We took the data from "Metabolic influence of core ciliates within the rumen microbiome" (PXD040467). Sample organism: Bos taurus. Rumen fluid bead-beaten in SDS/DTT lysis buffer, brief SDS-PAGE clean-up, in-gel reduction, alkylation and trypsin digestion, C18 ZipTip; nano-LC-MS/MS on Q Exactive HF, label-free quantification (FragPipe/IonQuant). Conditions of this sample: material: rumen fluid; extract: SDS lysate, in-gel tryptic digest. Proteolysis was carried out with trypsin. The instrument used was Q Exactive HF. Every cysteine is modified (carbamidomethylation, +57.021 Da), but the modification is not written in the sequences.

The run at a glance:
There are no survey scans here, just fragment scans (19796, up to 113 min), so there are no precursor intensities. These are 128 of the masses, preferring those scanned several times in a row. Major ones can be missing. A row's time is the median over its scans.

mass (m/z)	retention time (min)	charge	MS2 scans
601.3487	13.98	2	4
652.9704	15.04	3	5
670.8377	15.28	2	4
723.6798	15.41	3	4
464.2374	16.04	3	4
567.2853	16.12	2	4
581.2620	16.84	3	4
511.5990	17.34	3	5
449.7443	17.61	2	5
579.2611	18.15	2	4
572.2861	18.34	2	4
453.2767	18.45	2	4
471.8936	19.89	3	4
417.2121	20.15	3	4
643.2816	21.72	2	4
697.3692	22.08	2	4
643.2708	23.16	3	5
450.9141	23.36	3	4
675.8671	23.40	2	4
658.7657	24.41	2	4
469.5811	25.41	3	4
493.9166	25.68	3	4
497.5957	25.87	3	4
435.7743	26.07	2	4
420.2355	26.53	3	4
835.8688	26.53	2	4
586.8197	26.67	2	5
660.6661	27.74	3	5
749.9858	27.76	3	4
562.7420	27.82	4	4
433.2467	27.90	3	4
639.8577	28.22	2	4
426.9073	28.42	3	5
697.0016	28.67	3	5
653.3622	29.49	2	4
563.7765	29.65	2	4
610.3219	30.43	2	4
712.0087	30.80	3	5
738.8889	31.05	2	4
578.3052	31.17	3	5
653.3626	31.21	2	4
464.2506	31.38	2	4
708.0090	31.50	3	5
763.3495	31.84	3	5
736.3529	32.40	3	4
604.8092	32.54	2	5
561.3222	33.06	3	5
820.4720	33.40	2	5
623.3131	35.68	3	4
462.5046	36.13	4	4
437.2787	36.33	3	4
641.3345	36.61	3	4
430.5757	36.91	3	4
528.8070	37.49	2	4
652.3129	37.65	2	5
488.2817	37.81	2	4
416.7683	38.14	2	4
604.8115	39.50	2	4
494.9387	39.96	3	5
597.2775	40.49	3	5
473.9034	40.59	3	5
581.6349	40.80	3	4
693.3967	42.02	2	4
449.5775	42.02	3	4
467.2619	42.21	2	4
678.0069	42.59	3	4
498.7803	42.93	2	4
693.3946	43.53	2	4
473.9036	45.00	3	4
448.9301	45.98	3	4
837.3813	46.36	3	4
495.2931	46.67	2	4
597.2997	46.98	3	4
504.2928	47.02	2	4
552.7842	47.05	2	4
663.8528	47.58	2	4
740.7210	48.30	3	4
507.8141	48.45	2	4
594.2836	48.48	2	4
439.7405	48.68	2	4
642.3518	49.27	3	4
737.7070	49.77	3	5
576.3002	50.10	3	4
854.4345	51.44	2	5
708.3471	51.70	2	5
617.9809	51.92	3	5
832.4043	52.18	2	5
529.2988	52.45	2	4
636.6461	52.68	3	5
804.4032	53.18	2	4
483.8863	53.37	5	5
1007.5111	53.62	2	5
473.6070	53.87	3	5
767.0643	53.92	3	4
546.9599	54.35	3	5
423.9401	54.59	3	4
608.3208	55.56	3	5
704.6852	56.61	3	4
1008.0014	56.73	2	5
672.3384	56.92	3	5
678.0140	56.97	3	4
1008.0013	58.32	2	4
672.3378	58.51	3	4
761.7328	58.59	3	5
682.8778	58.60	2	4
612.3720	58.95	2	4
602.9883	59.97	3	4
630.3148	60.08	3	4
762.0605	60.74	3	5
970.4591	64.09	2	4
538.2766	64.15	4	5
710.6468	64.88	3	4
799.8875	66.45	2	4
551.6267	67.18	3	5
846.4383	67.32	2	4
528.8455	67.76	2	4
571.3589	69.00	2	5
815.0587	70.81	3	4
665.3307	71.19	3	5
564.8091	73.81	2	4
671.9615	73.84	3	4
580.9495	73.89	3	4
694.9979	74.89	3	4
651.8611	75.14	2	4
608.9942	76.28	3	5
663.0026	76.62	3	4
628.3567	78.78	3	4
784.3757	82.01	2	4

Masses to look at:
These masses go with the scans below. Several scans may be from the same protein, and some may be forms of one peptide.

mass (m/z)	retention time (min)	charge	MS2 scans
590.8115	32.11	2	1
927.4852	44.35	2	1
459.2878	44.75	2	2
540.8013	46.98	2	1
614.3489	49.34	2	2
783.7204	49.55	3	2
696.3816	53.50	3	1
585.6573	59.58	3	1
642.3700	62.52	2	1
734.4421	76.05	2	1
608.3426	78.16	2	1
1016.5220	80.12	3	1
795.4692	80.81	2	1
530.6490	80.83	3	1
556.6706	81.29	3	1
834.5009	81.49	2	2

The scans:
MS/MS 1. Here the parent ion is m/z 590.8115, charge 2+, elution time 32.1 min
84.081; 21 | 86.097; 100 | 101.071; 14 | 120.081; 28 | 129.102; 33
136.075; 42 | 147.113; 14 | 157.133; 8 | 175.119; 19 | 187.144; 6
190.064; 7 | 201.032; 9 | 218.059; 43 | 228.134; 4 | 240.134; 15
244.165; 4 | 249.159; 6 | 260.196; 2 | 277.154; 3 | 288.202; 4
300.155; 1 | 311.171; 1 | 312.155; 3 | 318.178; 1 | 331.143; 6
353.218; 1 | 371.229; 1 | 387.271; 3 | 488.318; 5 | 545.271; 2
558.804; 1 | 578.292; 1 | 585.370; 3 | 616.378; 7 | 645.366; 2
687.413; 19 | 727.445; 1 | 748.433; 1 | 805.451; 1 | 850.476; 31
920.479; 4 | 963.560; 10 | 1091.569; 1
Interpreted peaks: 86.097 is imm(L/I) | 101.071 is imm(Q) | 136.075 is imm(Y) | 175.119 is y1 | 190.064 is a2 | 218.059 is b2 | 249.159 is internal IY-CO | 277.154 is internal IY | 288.202 is y2 | 331.143 is b3 | 387.271 is y3 | 488.318 is y4 | 616.378 is y5 | 687.413 is y6 | 850.476 is y7 | 963.560 is y8
Peptide call: GCIYAQTVLR
Confidence: high, 99%
Runners-up: none
Source protein: Alpha-2-macroglobulin like 1 (A2ML1, F1MB32)

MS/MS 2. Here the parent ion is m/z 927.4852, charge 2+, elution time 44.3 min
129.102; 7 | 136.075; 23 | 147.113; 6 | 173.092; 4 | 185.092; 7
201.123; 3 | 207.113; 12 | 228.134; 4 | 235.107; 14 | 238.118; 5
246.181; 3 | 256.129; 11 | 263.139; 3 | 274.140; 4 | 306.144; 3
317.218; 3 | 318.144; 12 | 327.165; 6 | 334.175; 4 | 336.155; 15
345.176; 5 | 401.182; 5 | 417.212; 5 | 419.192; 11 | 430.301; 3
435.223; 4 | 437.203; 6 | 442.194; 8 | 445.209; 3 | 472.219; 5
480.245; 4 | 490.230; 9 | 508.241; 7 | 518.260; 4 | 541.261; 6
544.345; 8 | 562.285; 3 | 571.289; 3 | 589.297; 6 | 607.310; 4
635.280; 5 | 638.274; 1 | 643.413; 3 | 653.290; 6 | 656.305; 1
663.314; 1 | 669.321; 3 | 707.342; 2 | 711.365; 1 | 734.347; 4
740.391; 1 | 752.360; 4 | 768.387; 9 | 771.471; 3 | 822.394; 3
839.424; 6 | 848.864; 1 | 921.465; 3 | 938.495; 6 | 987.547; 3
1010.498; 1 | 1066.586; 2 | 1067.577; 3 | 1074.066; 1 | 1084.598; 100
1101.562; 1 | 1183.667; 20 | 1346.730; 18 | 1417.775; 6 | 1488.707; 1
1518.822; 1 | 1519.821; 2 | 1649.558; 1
Interpreted peaks: 129.102 is y1-H2O | 136.075 is imm(Y) | 147.113 is y1 | 173.092 is internal AT | 185.092 is internal PS | 207.113 is a2 | 228.134 is internal QV | 235.107 is b2 | 246.181 is y2 | 256.129 is internal ATT-H2O | 263.139 is internal YV | 274.140 is internal ATT | 317.218 is y3 | 318.144 is b3-H2O | 334.175 is internal AYV | 336.155 is b3 | 345.176 is internal ATTA | 419.192 is b4-H2O | 430.301 is y4 | 435.223 is internal TAYV | 437.203 is b4 | 442.194 is internal PSEQ | 480.245 is a5 | 490.230 is b5-H2O | 508.241 is b5 | 541.261 is internal PSEQV | 544.345 is y5 | 643.413 is y6 | 653.290 is b6-H2O | 752.360 is b7-H2O | 771.471 is y7 | 987.547 is y9 | 1066.586 is y10-H2O | 1067.577 is y10-NH3 | 1084.598 is y10 | 1183.667 is y11 | 1346.730 is y12 | 1417.775 is y13 | 1518.822 is y14 | 1519.821 is y14 isotope
Peptide call: YATTAYVPSEQVNLAVK
Confidence: high, 99%
Runners-up: none
Source protein: Alpha-2-macroglobulin like 1 (A2ML1, F1MB32)

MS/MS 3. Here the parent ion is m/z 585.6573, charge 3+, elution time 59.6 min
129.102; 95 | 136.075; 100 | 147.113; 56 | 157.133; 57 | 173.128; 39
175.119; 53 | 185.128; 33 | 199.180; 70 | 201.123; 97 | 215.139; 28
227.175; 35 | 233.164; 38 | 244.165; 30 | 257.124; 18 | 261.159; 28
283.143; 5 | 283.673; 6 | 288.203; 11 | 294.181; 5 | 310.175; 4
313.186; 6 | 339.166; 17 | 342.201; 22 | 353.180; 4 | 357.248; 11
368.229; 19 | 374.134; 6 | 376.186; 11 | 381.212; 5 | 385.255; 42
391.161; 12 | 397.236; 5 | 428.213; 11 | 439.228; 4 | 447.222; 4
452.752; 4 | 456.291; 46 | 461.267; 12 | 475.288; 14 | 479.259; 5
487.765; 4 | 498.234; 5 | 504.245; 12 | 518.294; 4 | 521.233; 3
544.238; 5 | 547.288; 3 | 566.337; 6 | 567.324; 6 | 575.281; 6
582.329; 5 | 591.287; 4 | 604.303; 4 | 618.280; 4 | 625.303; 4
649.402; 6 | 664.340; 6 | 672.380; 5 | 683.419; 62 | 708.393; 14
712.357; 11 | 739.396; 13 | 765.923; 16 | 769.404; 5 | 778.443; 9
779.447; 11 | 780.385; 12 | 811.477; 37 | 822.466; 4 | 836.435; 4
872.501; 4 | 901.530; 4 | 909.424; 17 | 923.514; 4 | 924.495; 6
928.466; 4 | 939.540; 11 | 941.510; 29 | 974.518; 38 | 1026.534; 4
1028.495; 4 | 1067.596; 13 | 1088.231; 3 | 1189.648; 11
Interpreted peaks: 157.133 is a2 | 175.119 is y1 | 185.128 is b2 | 257.124 is internal GAQ | 288.203 is y2 | 313.186 is b3 | 368.229 is y3-NH3 | 376.186 is internal DFL | 385.255 is y3 | 391.161 is internal QDF | 428.213 is b4 | 456.291 is y4 | 504.245 is internal LQDF | 547.288 is a5 | 567.324 is y5-NH3 | 575.281 is b5 | 582.329 is y11-NH3++ | 683.419 is y6 | 811.477 is y7 | 939.540 is y8 | 1067.596 is y10
Peptide call: ALQDFLGAQQVQAPLR
Confidence: high, 99%
Runners-up: none
Source protein: Protein-arginine deiminase type-4 (PADI4, E1BCN3)

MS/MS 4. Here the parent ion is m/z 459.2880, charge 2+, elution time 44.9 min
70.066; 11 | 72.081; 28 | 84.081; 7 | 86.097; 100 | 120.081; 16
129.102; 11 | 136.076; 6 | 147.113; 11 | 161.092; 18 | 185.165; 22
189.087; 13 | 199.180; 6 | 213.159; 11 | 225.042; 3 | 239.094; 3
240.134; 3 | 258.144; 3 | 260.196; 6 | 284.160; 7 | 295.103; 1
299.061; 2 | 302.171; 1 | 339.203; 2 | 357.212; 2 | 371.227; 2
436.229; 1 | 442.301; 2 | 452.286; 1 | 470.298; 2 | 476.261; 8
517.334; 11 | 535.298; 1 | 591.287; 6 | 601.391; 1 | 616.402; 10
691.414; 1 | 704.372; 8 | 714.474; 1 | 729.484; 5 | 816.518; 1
Interpreted peaks: 72.081 is imm(V) | 84.081 is imm(K-NH3) | 86.097 is imm(L/I) | 129.102 is y1-H2O | 147.113 is y1 | 161.092 is a2 | 185.165 is internal LV-CO | 189.087 is b2 | 213.159 is internal LV | 240.134 is internal GSL-H2O | 258.144 is internal GSL | 260.196 is y2 | 284.160 is b3-H2O | 302.171 is b3 | 357.212 is internal SLVG | 371.227 is internal GSLL | 442.301 is y4-H2O | 517.334 is y5 | 616.402 is y6 | 729.484 is y7 | 816.518 is y8
Peptide call: TSLVGSLLK
Confidence: fairly high, 90%
Runners-up: none
Source protein: BPI fold-containing family A member 1 (BPIFA1, Q8SPU5)

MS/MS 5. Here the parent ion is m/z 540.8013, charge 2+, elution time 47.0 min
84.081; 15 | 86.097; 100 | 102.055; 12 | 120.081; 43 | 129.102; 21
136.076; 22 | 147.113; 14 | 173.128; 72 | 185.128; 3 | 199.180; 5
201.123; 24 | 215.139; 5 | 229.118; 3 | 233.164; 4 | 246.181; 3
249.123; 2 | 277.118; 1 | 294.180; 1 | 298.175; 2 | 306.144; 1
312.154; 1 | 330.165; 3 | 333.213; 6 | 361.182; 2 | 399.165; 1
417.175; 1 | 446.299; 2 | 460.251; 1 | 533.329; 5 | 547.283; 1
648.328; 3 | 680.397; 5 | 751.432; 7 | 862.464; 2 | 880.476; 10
Interpreted peaks: 84.081 is imm(K-NH3) | 86.097 is imm(L/I) | 102.055 is imm(E) | 120.081 is imm(F) | 129.102 is y1-H2O | 147.113 is y1 | 173.128 is a2 | 201.123 is b2 | 246.181 is y2 | 306.144 is internal AFS | 312.154 is b3-H2O | 330.165 is b3 | 333.213 is y3 | 446.299 is y4 | 533.329 is y5 | 680.397 is y6 | 751.432 is y7 | 862.464 is y8-H2O | 880.476 is y8
Peptide call: SLEAFSLSVK
Confidence: high, 99%
Runners-up: none
Source protein: Alpha-2-macroglobulin like 1 (A2ML1, F1MB32)

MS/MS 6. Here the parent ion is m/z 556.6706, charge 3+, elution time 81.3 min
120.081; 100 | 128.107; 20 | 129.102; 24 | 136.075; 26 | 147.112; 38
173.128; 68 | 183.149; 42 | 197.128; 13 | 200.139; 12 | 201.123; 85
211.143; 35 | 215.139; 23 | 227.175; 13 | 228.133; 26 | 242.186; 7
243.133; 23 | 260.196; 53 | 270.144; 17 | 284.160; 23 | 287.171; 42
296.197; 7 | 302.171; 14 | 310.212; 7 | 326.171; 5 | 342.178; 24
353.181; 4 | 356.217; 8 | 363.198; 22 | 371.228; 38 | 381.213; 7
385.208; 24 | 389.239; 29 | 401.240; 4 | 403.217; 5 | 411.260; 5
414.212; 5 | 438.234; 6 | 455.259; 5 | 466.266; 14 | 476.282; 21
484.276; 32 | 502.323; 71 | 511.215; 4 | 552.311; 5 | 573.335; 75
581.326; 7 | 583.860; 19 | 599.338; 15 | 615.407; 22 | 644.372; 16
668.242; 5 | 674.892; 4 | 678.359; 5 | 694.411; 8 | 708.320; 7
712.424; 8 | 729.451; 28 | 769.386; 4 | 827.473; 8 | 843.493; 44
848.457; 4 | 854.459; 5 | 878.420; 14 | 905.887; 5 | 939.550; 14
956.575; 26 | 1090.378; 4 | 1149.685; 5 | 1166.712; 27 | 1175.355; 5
Interpreted peaks: 129.102 is y1-H2O | 147.112 is y1 | 173.128 is a2 | 183.149 is internal PL-CO | 197.128 is internal LT-H2O | 200.139 is internal LN-CO | 201.123 is b2 | 211.143 is internal PL | 215.139 is internal LT | 227.175 is internal LL | 228.133 is internal LN | 242.186 is y2-H2O | 243.133 is internal IE | 260.196 is y2 | 270.144 is b3-H2O | 284.160 is internal TSL-H2O | 302.171 is internal TSL | 342.178 is internal LNN | 356.217 is internal IIE | 371.228 is y3-H2O | 389.239 is y3 | 401.240 is b4 | 403.217 is internal TSLT | 455.259 is internal LLNN | 484.276 is b5-H2O | 502.323 is y4 | 552.311 is internal PLLNN | 581.326 is b6-H2O | 583.860 is y10++ | 599.338 is b6 | 615.407 is y5 | 694.411 is b7-H2O | 712.424 is b7 | 729.451 is y6 | 843.493 is y7 | 939.550 is b9 | 956.575 is y8 | 1149.685 is y10-NH3 | 1166.712 is y10
Peptide call: VTSLTPLLNNIIELK
Confidence: high, 99%
Runners-up: none
Source protein: BPI fold-containing family A member 1 (BPIFA1, Q8SPU5)

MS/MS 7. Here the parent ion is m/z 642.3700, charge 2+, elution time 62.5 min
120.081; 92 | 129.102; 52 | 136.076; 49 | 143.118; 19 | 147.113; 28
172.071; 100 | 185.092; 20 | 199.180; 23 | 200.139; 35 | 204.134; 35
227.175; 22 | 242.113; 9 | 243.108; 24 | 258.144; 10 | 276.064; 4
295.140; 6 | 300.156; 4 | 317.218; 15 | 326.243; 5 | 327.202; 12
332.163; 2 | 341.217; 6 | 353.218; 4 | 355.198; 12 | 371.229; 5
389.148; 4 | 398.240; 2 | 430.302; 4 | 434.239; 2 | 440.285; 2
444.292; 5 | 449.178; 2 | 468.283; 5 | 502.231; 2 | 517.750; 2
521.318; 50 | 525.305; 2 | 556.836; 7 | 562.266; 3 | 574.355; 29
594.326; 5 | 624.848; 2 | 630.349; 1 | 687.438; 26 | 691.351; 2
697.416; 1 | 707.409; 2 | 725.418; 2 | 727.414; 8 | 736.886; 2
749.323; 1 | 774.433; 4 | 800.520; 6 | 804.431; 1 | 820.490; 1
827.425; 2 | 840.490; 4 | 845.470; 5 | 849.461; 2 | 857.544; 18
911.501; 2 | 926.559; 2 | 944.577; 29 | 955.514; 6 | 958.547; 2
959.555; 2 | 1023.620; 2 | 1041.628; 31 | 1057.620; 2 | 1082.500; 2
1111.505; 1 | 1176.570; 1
Interpreted peaks: 129.102 is y1-H2O | 147.113 is y1 | 172.071 is b2 | 185.092 is internal PS | 199.180 is internal LL-CO | 204.134 is y2 | 227.175 is internal LL | 242.113 is internal PSG | 243.108 is b3 | 258.144 is internal SGL | 317.218 is y3 | 341.217 is internal GLLG | 355.198 is internal PSGL | 371.229 is internal SGLL | 430.302 is y4 | 468.283 is internal PSGLL | 521.318 is y11++ | 525.305 is internal PSGLLG | 556.836 is y12++ | 574.355 is y6 | 687.438 is y7 | 800.520 is y8 | 857.544 is y9 | 926.559 is y10-H2O | 944.577 is y10 | 1023.620 is y11-H2O | 1041.628 is y11
Peptide call: GNAPSGLLGSLLGK
Confidence: high, 99%
Runners-up: none
Source protein: BPI fold-containing family A member 1 (BPIFA1, Q8SPU5)

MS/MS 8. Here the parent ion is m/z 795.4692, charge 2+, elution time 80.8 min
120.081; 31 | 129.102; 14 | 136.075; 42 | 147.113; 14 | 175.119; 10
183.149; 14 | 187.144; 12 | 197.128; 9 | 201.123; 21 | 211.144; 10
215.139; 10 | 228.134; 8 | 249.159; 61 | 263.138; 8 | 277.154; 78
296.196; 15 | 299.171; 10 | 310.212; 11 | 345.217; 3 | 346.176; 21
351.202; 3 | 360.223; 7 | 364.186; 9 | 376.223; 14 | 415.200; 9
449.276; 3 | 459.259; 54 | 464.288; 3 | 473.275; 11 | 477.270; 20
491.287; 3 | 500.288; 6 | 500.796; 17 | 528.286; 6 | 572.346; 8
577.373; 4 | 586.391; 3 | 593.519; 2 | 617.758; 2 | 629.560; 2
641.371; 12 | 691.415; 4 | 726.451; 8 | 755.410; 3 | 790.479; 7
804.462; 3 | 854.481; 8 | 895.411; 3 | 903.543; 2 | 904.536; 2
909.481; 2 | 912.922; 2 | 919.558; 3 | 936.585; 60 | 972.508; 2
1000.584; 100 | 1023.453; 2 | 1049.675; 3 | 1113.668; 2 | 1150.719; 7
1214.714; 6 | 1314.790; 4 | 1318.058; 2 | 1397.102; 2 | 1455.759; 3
Interpreted peaks: 129.102 is y1-H2O | 136.075 is imm(Y) | 147.113 is y1 | 183.149 is internal IP-CO | 187.144 is internal TI-CO | 197.128 is internal TI-H2O | 201.123 is internal VT | 211.144 is internal IP | 215.139 is internal TI | 228.134 is internal LN | 249.159 is a2 | 263.138 is internal YV | 277.154 is b2 | 346.176 is internal YVT-H2O | 360.223 is y3 | 364.186 is internal YVT | 376.223 is b3 | 415.200 is internal PLGM[Oxidation] | 449.276 is a4 | 459.259 is b4-H2O | 477.270 is b4 | 500.796 is y9++ | 528.286 is internal PLGM[Oxidation]I | 572.346 is b5-H2O | 586.391 is y5 | 641.371 is internal PLGM[Oxidation]IL | 726.451 is y7-CH4SO | 936.585 is y9-CH4SO | 1000.584 is y9 | 1049.675 is y10-CH4SO | 1113.668 is y10 | 1150.719 is y11-CH4SO | 1214.714 is y11
Peptide call: LYVTIPLGM[Oxidation]ILNVK
Confidence: high, 99%
Runners-up: none
Source protein: BPI fold-containing family A member 1 (BPIFA1, Q8SPU5)

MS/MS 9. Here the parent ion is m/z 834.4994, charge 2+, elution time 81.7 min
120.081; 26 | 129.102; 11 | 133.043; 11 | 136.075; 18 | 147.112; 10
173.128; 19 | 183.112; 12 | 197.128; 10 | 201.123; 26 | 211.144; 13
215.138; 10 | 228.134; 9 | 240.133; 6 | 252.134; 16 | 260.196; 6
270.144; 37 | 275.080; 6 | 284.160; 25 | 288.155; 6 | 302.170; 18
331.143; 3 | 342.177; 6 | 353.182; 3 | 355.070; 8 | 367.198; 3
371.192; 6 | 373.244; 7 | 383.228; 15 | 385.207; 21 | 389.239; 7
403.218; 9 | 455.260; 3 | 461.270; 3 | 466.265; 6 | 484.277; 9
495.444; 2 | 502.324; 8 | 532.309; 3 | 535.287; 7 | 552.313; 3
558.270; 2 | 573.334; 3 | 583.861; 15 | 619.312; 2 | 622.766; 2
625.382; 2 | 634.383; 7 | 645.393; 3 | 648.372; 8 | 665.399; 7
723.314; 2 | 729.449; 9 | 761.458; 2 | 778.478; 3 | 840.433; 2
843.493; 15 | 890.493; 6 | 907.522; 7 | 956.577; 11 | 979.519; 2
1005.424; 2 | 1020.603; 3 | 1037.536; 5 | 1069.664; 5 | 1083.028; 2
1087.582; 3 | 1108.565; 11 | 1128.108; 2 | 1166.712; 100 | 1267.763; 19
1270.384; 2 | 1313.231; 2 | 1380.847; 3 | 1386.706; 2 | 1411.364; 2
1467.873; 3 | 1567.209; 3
Same neutral mass as scan 6, in a different charge state and at about the same time. The peaks in common include scan 6's y2, y3, y4, y6, y7, y8, y10 and y10++.
Interpreted peaks: 129.102 is y1-H2O | 147.112 is y1 | 173.128 is a2 | 183.112 is b2-H2O | 197.128 is internal LT-H2O | 201.123 is b2 | 211.144 is internal PL | 215.138 is internal LT | 228.134 is internal LN | 260.196 is y2 | 270.144 is b3-H2O | 284.160 is internal TSL-H2O | 288.155 is b3 | 302.170 is internal TSL | 342.177 is internal LNN | 383.228 is b4-H2O | 389.239 is y3 | 403.218 is internal TSLT | 455.260 is internal LLNN | 484.277 is b5-H2O | 502.324 is y4 | 552.313 is internal PLLNN | 583.861 is y10++ | 625.382 is y11-H2O++ | 634.383 is y11++ | 665.399 is internal PLLNNI | 729.449 is y6 | 843.493 is y7 | 956.577 is y8 | 1069.664 is y9 | 1166.712 is y10 | 1267.763 is y11 | 1380.847 is y12 | 1467.873 is y13
Peptide call: VTSLTPLLNNIIELK
Confidence: high, 99%
Runners-up: none
Source protein: BPI fold-containing family A member 1 (BPIFA1, Q8SPU5)

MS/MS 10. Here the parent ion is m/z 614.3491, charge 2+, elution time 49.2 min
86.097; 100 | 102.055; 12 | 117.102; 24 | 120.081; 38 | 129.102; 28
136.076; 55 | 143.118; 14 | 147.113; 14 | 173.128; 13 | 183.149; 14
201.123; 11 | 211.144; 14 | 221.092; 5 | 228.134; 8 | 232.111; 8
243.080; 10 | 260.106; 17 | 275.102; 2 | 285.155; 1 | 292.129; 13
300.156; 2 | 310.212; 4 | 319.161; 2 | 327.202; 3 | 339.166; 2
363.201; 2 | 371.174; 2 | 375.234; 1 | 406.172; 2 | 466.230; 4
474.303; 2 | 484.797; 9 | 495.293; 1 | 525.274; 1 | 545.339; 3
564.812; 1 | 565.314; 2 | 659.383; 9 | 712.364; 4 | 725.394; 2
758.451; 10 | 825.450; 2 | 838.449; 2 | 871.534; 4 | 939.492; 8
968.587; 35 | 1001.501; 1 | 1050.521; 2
Interpreted peaks: 86.097 is imm(L/I) | 232.111 is a2 | 260.106 is b2 | 285.155 is internal VNA | 310.212 is internal PLV | 327.202 is internal LVN | 371.174 is internal CPL | 375.234 is y3 | 474.303 is y4 | 484.797 is y9++ | 495.293 is internal PLVNA | 545.339 is y5 | 564.812 is y10++ | 565.314 is y10++ isotope | 659.383 is y6 | 758.451 is y7 | 871.534 is y8 | 968.587 is y9
Peptide call: VCPLVNAVLSR
Confidence: high, 99%
Runners-up: none
Source protein: BPI fold-containing family A member 1 (BPIFA1, Q8SPU5)

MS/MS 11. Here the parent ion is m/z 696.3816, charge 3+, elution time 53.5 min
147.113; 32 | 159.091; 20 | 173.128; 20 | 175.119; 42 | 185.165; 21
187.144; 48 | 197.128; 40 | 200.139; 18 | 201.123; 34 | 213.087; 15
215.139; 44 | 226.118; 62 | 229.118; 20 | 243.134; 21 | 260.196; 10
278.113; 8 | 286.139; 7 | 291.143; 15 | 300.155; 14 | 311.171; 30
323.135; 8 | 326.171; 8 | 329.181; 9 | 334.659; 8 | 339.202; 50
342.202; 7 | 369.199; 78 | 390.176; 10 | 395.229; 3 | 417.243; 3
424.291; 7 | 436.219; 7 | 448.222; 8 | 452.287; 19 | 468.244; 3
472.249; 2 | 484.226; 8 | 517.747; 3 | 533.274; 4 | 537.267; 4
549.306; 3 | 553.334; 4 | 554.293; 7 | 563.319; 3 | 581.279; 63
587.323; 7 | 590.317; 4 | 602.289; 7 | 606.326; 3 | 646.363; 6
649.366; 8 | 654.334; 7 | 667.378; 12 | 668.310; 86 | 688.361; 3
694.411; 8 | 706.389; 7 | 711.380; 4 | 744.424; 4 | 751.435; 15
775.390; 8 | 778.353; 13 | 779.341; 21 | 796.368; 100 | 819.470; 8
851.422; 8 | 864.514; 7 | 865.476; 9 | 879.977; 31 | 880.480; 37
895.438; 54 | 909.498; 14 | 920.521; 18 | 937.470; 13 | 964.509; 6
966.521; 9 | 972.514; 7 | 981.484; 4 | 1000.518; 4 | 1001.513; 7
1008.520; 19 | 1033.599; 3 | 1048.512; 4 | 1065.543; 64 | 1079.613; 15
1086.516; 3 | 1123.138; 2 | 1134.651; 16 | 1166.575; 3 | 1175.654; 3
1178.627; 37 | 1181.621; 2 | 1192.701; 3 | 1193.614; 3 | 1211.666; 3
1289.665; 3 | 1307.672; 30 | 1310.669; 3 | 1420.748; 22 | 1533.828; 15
Interpreted peaks: 175.119 is y1 | 187.144 is a2 | 197.128 is b2-H2O | 213.087 is internal PD | 215.139 is b2 | 226.118 is internal PQ | 243.134 is internal LE | 291.143 is y5++ | 300.155 is internal ELG | 311.171 is b3-H2O | 329.181 is b3 | 334.659 is y6++ | 339.202 is internal PQL | 369.199 is y3 | 390.176 is y7-NH3++ | 448.222 is y8++ | 452.287 is internal PQLL | 484.226 is y4 | 533.274 is y10++ | 537.267 is b5-NH3 | 554.293 is b5 | 581.279 is y5 | 649.366 is b6-H2O | 654.334 is y12++ | 667.378 is b6 | 668.310 is y6 | 694.411 is internal PQLLEL | 778.353 is y7-H2O | 779.341 is y7-NH3 | 796.368 is y7 | 879.977 is y16++ | 880.480 is y16++ isotope | 895.438 is y8 | 909.498 is b8 | 1008.520 is y9 | 1048.512 is y10-NH3 | 1065.543 is y10 | 1079.613 is b10 | 1178.627 is y11 | 1192.701 is b11 | 1289.665 is y12-H2O | 1307.672 is y12 | 1420.748 is y13 | 1533.828 is y14
Peptide call: ITNPQLLELGLVQSPDGHR
Confidence: high, 99%
Runners-up: none
Source protein: BPI fold-containing family A member 1 (BPIFA1, Q8SPU5)

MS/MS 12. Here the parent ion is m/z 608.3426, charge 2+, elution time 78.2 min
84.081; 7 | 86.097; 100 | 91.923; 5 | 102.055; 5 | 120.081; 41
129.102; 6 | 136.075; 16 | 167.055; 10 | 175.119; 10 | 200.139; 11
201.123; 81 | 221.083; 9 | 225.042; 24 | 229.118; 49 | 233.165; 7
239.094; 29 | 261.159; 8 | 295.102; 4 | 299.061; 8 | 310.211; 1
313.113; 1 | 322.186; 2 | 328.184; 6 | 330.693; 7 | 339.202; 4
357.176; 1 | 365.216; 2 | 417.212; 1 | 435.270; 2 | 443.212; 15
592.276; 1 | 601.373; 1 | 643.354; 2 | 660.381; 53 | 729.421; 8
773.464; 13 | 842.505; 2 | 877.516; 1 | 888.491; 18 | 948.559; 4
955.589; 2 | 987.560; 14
Interpreted peaks: 86.097 is imm(L/I) | 120.081 is imm(F) | 175.119 is y1 | 201.123 is a2 | 229.118 is b2 | 233.165 is internal LF-CO | 261.159 is internal LF | 322.186 is y2 | 328.184 is b3 | 330.693 is y5++ | 339.202 is internal IPQ | 435.270 is y3 | 443.212 is b4 | 643.354 is y5-NH3 | 660.381 is y5 | 773.464 is y6 | 888.491 is y7 | 987.560 is y8
Peptide call: DIVDIPQLFR
Confidence: high, 99%
Runners-up: none
Source protein: Protein-arginine deiminase type-4 (PADI4, E1BCN3)

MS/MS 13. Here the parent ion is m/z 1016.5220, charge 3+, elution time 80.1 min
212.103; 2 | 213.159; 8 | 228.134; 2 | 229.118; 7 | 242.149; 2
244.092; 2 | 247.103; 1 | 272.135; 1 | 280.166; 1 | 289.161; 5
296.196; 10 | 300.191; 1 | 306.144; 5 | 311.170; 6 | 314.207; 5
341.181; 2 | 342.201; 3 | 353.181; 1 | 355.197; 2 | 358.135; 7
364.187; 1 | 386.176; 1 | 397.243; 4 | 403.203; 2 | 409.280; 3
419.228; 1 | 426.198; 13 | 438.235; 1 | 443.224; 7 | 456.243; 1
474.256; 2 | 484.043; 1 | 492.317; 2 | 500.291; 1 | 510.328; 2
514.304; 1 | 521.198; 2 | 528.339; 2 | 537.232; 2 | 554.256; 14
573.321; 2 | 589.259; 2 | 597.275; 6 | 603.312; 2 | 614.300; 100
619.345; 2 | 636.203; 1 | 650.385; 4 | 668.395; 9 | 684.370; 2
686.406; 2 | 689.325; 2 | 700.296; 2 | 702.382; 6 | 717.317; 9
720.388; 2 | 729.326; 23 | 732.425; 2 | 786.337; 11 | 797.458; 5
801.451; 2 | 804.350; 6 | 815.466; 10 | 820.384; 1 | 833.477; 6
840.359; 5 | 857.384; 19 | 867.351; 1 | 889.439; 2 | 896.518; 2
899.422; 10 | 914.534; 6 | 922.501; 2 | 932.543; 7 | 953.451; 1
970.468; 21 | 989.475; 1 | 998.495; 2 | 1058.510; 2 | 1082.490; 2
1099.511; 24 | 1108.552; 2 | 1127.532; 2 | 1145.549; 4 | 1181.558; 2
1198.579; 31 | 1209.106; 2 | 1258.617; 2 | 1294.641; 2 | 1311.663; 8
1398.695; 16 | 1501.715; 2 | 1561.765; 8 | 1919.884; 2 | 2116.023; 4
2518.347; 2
Interpreted peaks: 212.103 is internal PN | 213.159 is b2 | 229.118 is internal VE | 242.149 is internal LQ | 244.092 is internal DQ | 272.135 is y2-NH3 | 289.161 is y2 | 296.196 is b3-H2O | 300.191 is internal SIV | 306.144 is internal SAF | 314.207 is b3 | 342.201 is internal IVE | 364.187 is internal YSI | 386.176 is y3-NH3 | 403.203 is y3 | 409.280 is b4-H2O | 510.328 is b5-H2O | 528.339 is b5 | 597.275 is y5-NH3 | 614.300 is y5 | 668.395 is b7-H2O | 686.406 is b7 | 729.326 is y6 | 815.466 is b8-H2O | 833.477 is b8 | 840.359 is y7-NH3 | 857.384 is y7 | 914.534 is b9-H2O | 932.543 is b9 | 970.468 is y8 | 1082.490 is y9-NH3 | 1099.511 is y9 | 1181.558 is y20++ | 1198.579 is y10 | 1294.641 is y11-NH3 | 1311.663 is y11 | 1398.695 is y12 | 1561.765 is y13 | 1919.884 is y16
Peptide call: IVTLTSAFVPVN[Deamidated]DQYSIVELQDPNNNR
Confidence: low, 45%
Runners-up: IVTLTSAFVPVNDQYSIVELQDPNNNR via the M+1 peak [very low, 30%]; IVTLTSAFVPVNDQ[Deamidated]YSIVELQDPNNNR [very low, 20%]
Source protein: Alpha-2-macroglobulin like 1 (A2ML1, F1MB32)

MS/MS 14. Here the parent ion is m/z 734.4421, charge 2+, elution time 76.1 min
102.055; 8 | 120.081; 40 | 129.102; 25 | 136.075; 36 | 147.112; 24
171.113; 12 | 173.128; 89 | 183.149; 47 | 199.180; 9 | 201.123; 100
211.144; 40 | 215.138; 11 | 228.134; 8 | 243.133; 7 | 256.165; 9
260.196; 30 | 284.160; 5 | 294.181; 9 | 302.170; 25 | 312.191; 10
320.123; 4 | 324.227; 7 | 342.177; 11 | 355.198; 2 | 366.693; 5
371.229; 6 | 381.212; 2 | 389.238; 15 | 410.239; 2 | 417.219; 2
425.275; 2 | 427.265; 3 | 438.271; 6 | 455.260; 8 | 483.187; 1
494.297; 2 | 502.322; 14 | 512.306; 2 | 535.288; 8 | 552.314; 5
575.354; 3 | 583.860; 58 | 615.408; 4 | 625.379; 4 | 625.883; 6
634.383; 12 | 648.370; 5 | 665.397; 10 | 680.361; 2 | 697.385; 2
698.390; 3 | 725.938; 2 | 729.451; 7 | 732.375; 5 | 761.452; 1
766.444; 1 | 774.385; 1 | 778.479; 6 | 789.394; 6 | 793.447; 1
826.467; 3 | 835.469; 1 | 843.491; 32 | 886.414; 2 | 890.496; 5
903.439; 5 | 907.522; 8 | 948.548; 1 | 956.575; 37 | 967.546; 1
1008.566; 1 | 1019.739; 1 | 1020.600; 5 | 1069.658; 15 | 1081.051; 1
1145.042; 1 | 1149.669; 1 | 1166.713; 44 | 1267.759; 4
Relative to scan 9, the neutral mass is about 200.11 Da lighter. Shared peaks include that scan's y6, y7, y8, y9, y10, y10++, y11 and y11++.
Interpreted peaks: 102.055 is imm(E) | 129.102 is y1-H2O | 147.112 is y1 | 173.128 is a2 | 183.149 is internal PL-CO | 201.123 is b2 | 211.144 is internal PL | 215.138 is internal LT | 228.134 is internal LN | 243.133 is internal IE | 260.196 is y2 | 284.160 is b3-H2O | 294.181 is internal LTP-H2O | 302.170 is b3 | 312.191 is internal LTP | 324.227 is internal PLL | 342.177 is internal LNN | 371.229 is y3-H2O | 381.212 is b4-H2O | 389.238 is y3 | 425.275 is internal LTPL | 438.271 is internal PLLN | 455.260 is internal LLNN | 494.297 is b5-H2O | 502.322 is y4 | 512.306 is b5 | 552.314 is internal PLLNN | 583.860 is y10++ | 615.408 is y5 | 625.379 is y11-H2O++ | 625.883 is y11-H2O++ isotope | 634.383 is y11++ | 665.397 is internal PLLNNI | 729.451 is y6 | 826.467 is y7-NH3 | 835.469 is b8-H2O | 843.491 is y7 | 948.548 is b9-H2O | 956.575 is y8 | 1069.658 is y9 | 1166.713 is y10 | 1267.759 is y11
Peptide call: SLTPLLNNIIELK
Confidence: high, 99%
Runners-up: none
Source protein: BPI fold-containing family A member 1 (BPIFA1, Q8SPU5)

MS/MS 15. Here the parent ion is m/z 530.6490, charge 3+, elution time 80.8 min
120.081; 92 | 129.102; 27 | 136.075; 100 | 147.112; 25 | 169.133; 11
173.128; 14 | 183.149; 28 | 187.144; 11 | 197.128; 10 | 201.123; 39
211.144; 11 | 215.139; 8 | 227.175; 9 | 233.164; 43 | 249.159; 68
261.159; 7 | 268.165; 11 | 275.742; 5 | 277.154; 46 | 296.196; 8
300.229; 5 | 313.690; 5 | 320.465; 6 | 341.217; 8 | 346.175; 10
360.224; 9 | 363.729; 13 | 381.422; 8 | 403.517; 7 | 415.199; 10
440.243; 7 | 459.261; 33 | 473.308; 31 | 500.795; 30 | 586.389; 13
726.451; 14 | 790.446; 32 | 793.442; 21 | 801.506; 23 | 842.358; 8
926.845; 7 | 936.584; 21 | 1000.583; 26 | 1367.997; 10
Same neutral mass as scan 8, at another charge and at about the same time. Shared peaks include scan 8's b2, y1, y3, y5, y9 and y9++.
Interpreted peaks: 129.102 is y1-H2O | 136.075 is imm(Y) | 147.112 is y1 | 173.128 is internal VT-CO | 183.149 is internal IP-CO | 187.144 is internal TI-CO | 197.128 is internal TI-H2O | 201.123 is internal VT | 211.144 is internal IP | 215.139 is internal TI | 227.175 is internal IL | 249.159 is a2 | 268.165 is internal PLG | 277.154 is b2 | 341.217 is internal ILN | 360.224 is y3 | 415.199 is internal PLGM[Oxidation] | 459.261 is b4-H2O | 473.308 is y4 | 500.795 is y9++ | 586.389 is y5 | 726.451 is y7-CH4SO | 790.446 is y7 | 936.584 is y9-CH4SO | 1000.583 is y9
Peptide call: LYVTIPLGM[Oxidation]ILNVK
Confidence: high, 99%
Runners-up: none
Source protein: BPI fold-containing family A member 1 (BPIFA1, Q8SPU5)

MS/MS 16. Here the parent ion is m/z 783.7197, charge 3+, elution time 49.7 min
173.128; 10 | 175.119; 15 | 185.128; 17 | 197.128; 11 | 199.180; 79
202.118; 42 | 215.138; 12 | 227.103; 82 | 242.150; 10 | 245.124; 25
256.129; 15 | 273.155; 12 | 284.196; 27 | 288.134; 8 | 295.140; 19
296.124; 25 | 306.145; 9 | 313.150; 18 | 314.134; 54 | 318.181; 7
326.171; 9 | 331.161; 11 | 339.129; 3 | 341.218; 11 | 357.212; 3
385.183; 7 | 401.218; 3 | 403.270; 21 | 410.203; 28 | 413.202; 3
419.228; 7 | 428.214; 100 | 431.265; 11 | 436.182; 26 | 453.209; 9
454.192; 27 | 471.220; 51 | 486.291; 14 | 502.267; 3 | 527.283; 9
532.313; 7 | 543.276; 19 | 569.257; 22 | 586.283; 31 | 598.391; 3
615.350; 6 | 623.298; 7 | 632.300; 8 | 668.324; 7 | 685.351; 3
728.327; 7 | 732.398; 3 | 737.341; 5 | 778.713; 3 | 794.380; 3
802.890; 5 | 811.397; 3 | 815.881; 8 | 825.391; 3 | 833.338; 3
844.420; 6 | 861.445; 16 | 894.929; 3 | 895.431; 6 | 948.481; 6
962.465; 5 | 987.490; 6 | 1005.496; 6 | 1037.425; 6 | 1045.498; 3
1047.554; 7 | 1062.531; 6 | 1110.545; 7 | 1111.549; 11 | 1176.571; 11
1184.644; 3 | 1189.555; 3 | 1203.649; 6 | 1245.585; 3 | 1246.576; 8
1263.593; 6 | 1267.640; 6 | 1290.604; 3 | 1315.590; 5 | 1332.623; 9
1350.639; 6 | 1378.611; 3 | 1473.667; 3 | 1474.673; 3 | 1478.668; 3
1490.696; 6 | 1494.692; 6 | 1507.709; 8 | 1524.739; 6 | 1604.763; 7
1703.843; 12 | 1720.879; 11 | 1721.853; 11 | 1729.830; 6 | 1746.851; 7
Interpreted peaks: 175.119 is y1 | 453.209 is b4-H2O | 454.192 is b4-NH3 | 471.220 is b4 | 632.300 is y12++ | 948.481 is y9 | 987.490 is y10-H2O | 1005.496 is y10 | 1110.545 is y21++ | 1245.585 is y12-H2O | 1263.593 is y12 | 1746.851 is y17-H2O
Peptide call: QDINIMATVVEEGTGVEANTTR via the M+1 peak
Confidence: very low, 25%
Runners-up: none
Source protein: Alpha-2-macroglobulin like 1 (A2ML1, F1MB32), if the peptide is right

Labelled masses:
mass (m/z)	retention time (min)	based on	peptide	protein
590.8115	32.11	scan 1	GCIYAQTVLR	A2ML1
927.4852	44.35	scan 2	YATTAYVPSEQVNLAVK	A2ML1
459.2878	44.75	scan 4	TSLVGSLLK	BPIFA1
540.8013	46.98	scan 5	SLEAFSLSVK	A2ML1
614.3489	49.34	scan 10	VCPLVNAVLSR	BPIFA1
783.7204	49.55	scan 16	QDINIMATVVEEGTGVEANTTR via the M+1 peak (only a guess)	A2ML1, if the peptide is right
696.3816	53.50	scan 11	ITNPQLLELGLVQSPDGHR	BPIFA1
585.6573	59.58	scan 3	ALQDFLGAQQVQAPLR	PADI4
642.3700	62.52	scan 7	GNAPSGLLGSLLGK	BPIFA1
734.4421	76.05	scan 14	SLTPLLNNIIELK	BPIFA1
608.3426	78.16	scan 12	DIVDIPQLFR	PADI4
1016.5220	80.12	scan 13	IVTLTSAFVPVN[Deamidated]DQYSIVELQDPNNNR (modification uncertain)	A2ML1
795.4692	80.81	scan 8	LYVTIPLGM[Oxidation]ILNVK	BPIFA1
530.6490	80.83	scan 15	LYVTIPLGM[Oxidation]ILNVK	BPIFA1
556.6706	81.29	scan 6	VTSLTPLLNNIIELK	BPIFA1
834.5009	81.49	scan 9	VTSLTPLLNNIIELK	BPIFA1

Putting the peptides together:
- Scans 1, 2, 5 and 13: 4 peptides of Alpha-2-macroglobulin like 1 (A2ML1, F1MB32). These scans cover residues 143-169, 1255-1271, 1310-1319 and 1327-1336 of its 1458 residues. Scan 16 may belong here too.
- Scans 3 and 12: 2 peptides of Protein-arginine deiminase type-4 (PADI4, E1BCN3). These scans cover residues 526-541 and 643-652 of its 747 residues.
- Scans 4, 6, 7, 8, 9, 10, 11, 14 and 15: 7 peptides of BPI fold-containing family A member 1 (BPIFA1, Q8SPU5). These scans cover residues 81-151 and 222-232 of its 255 residues.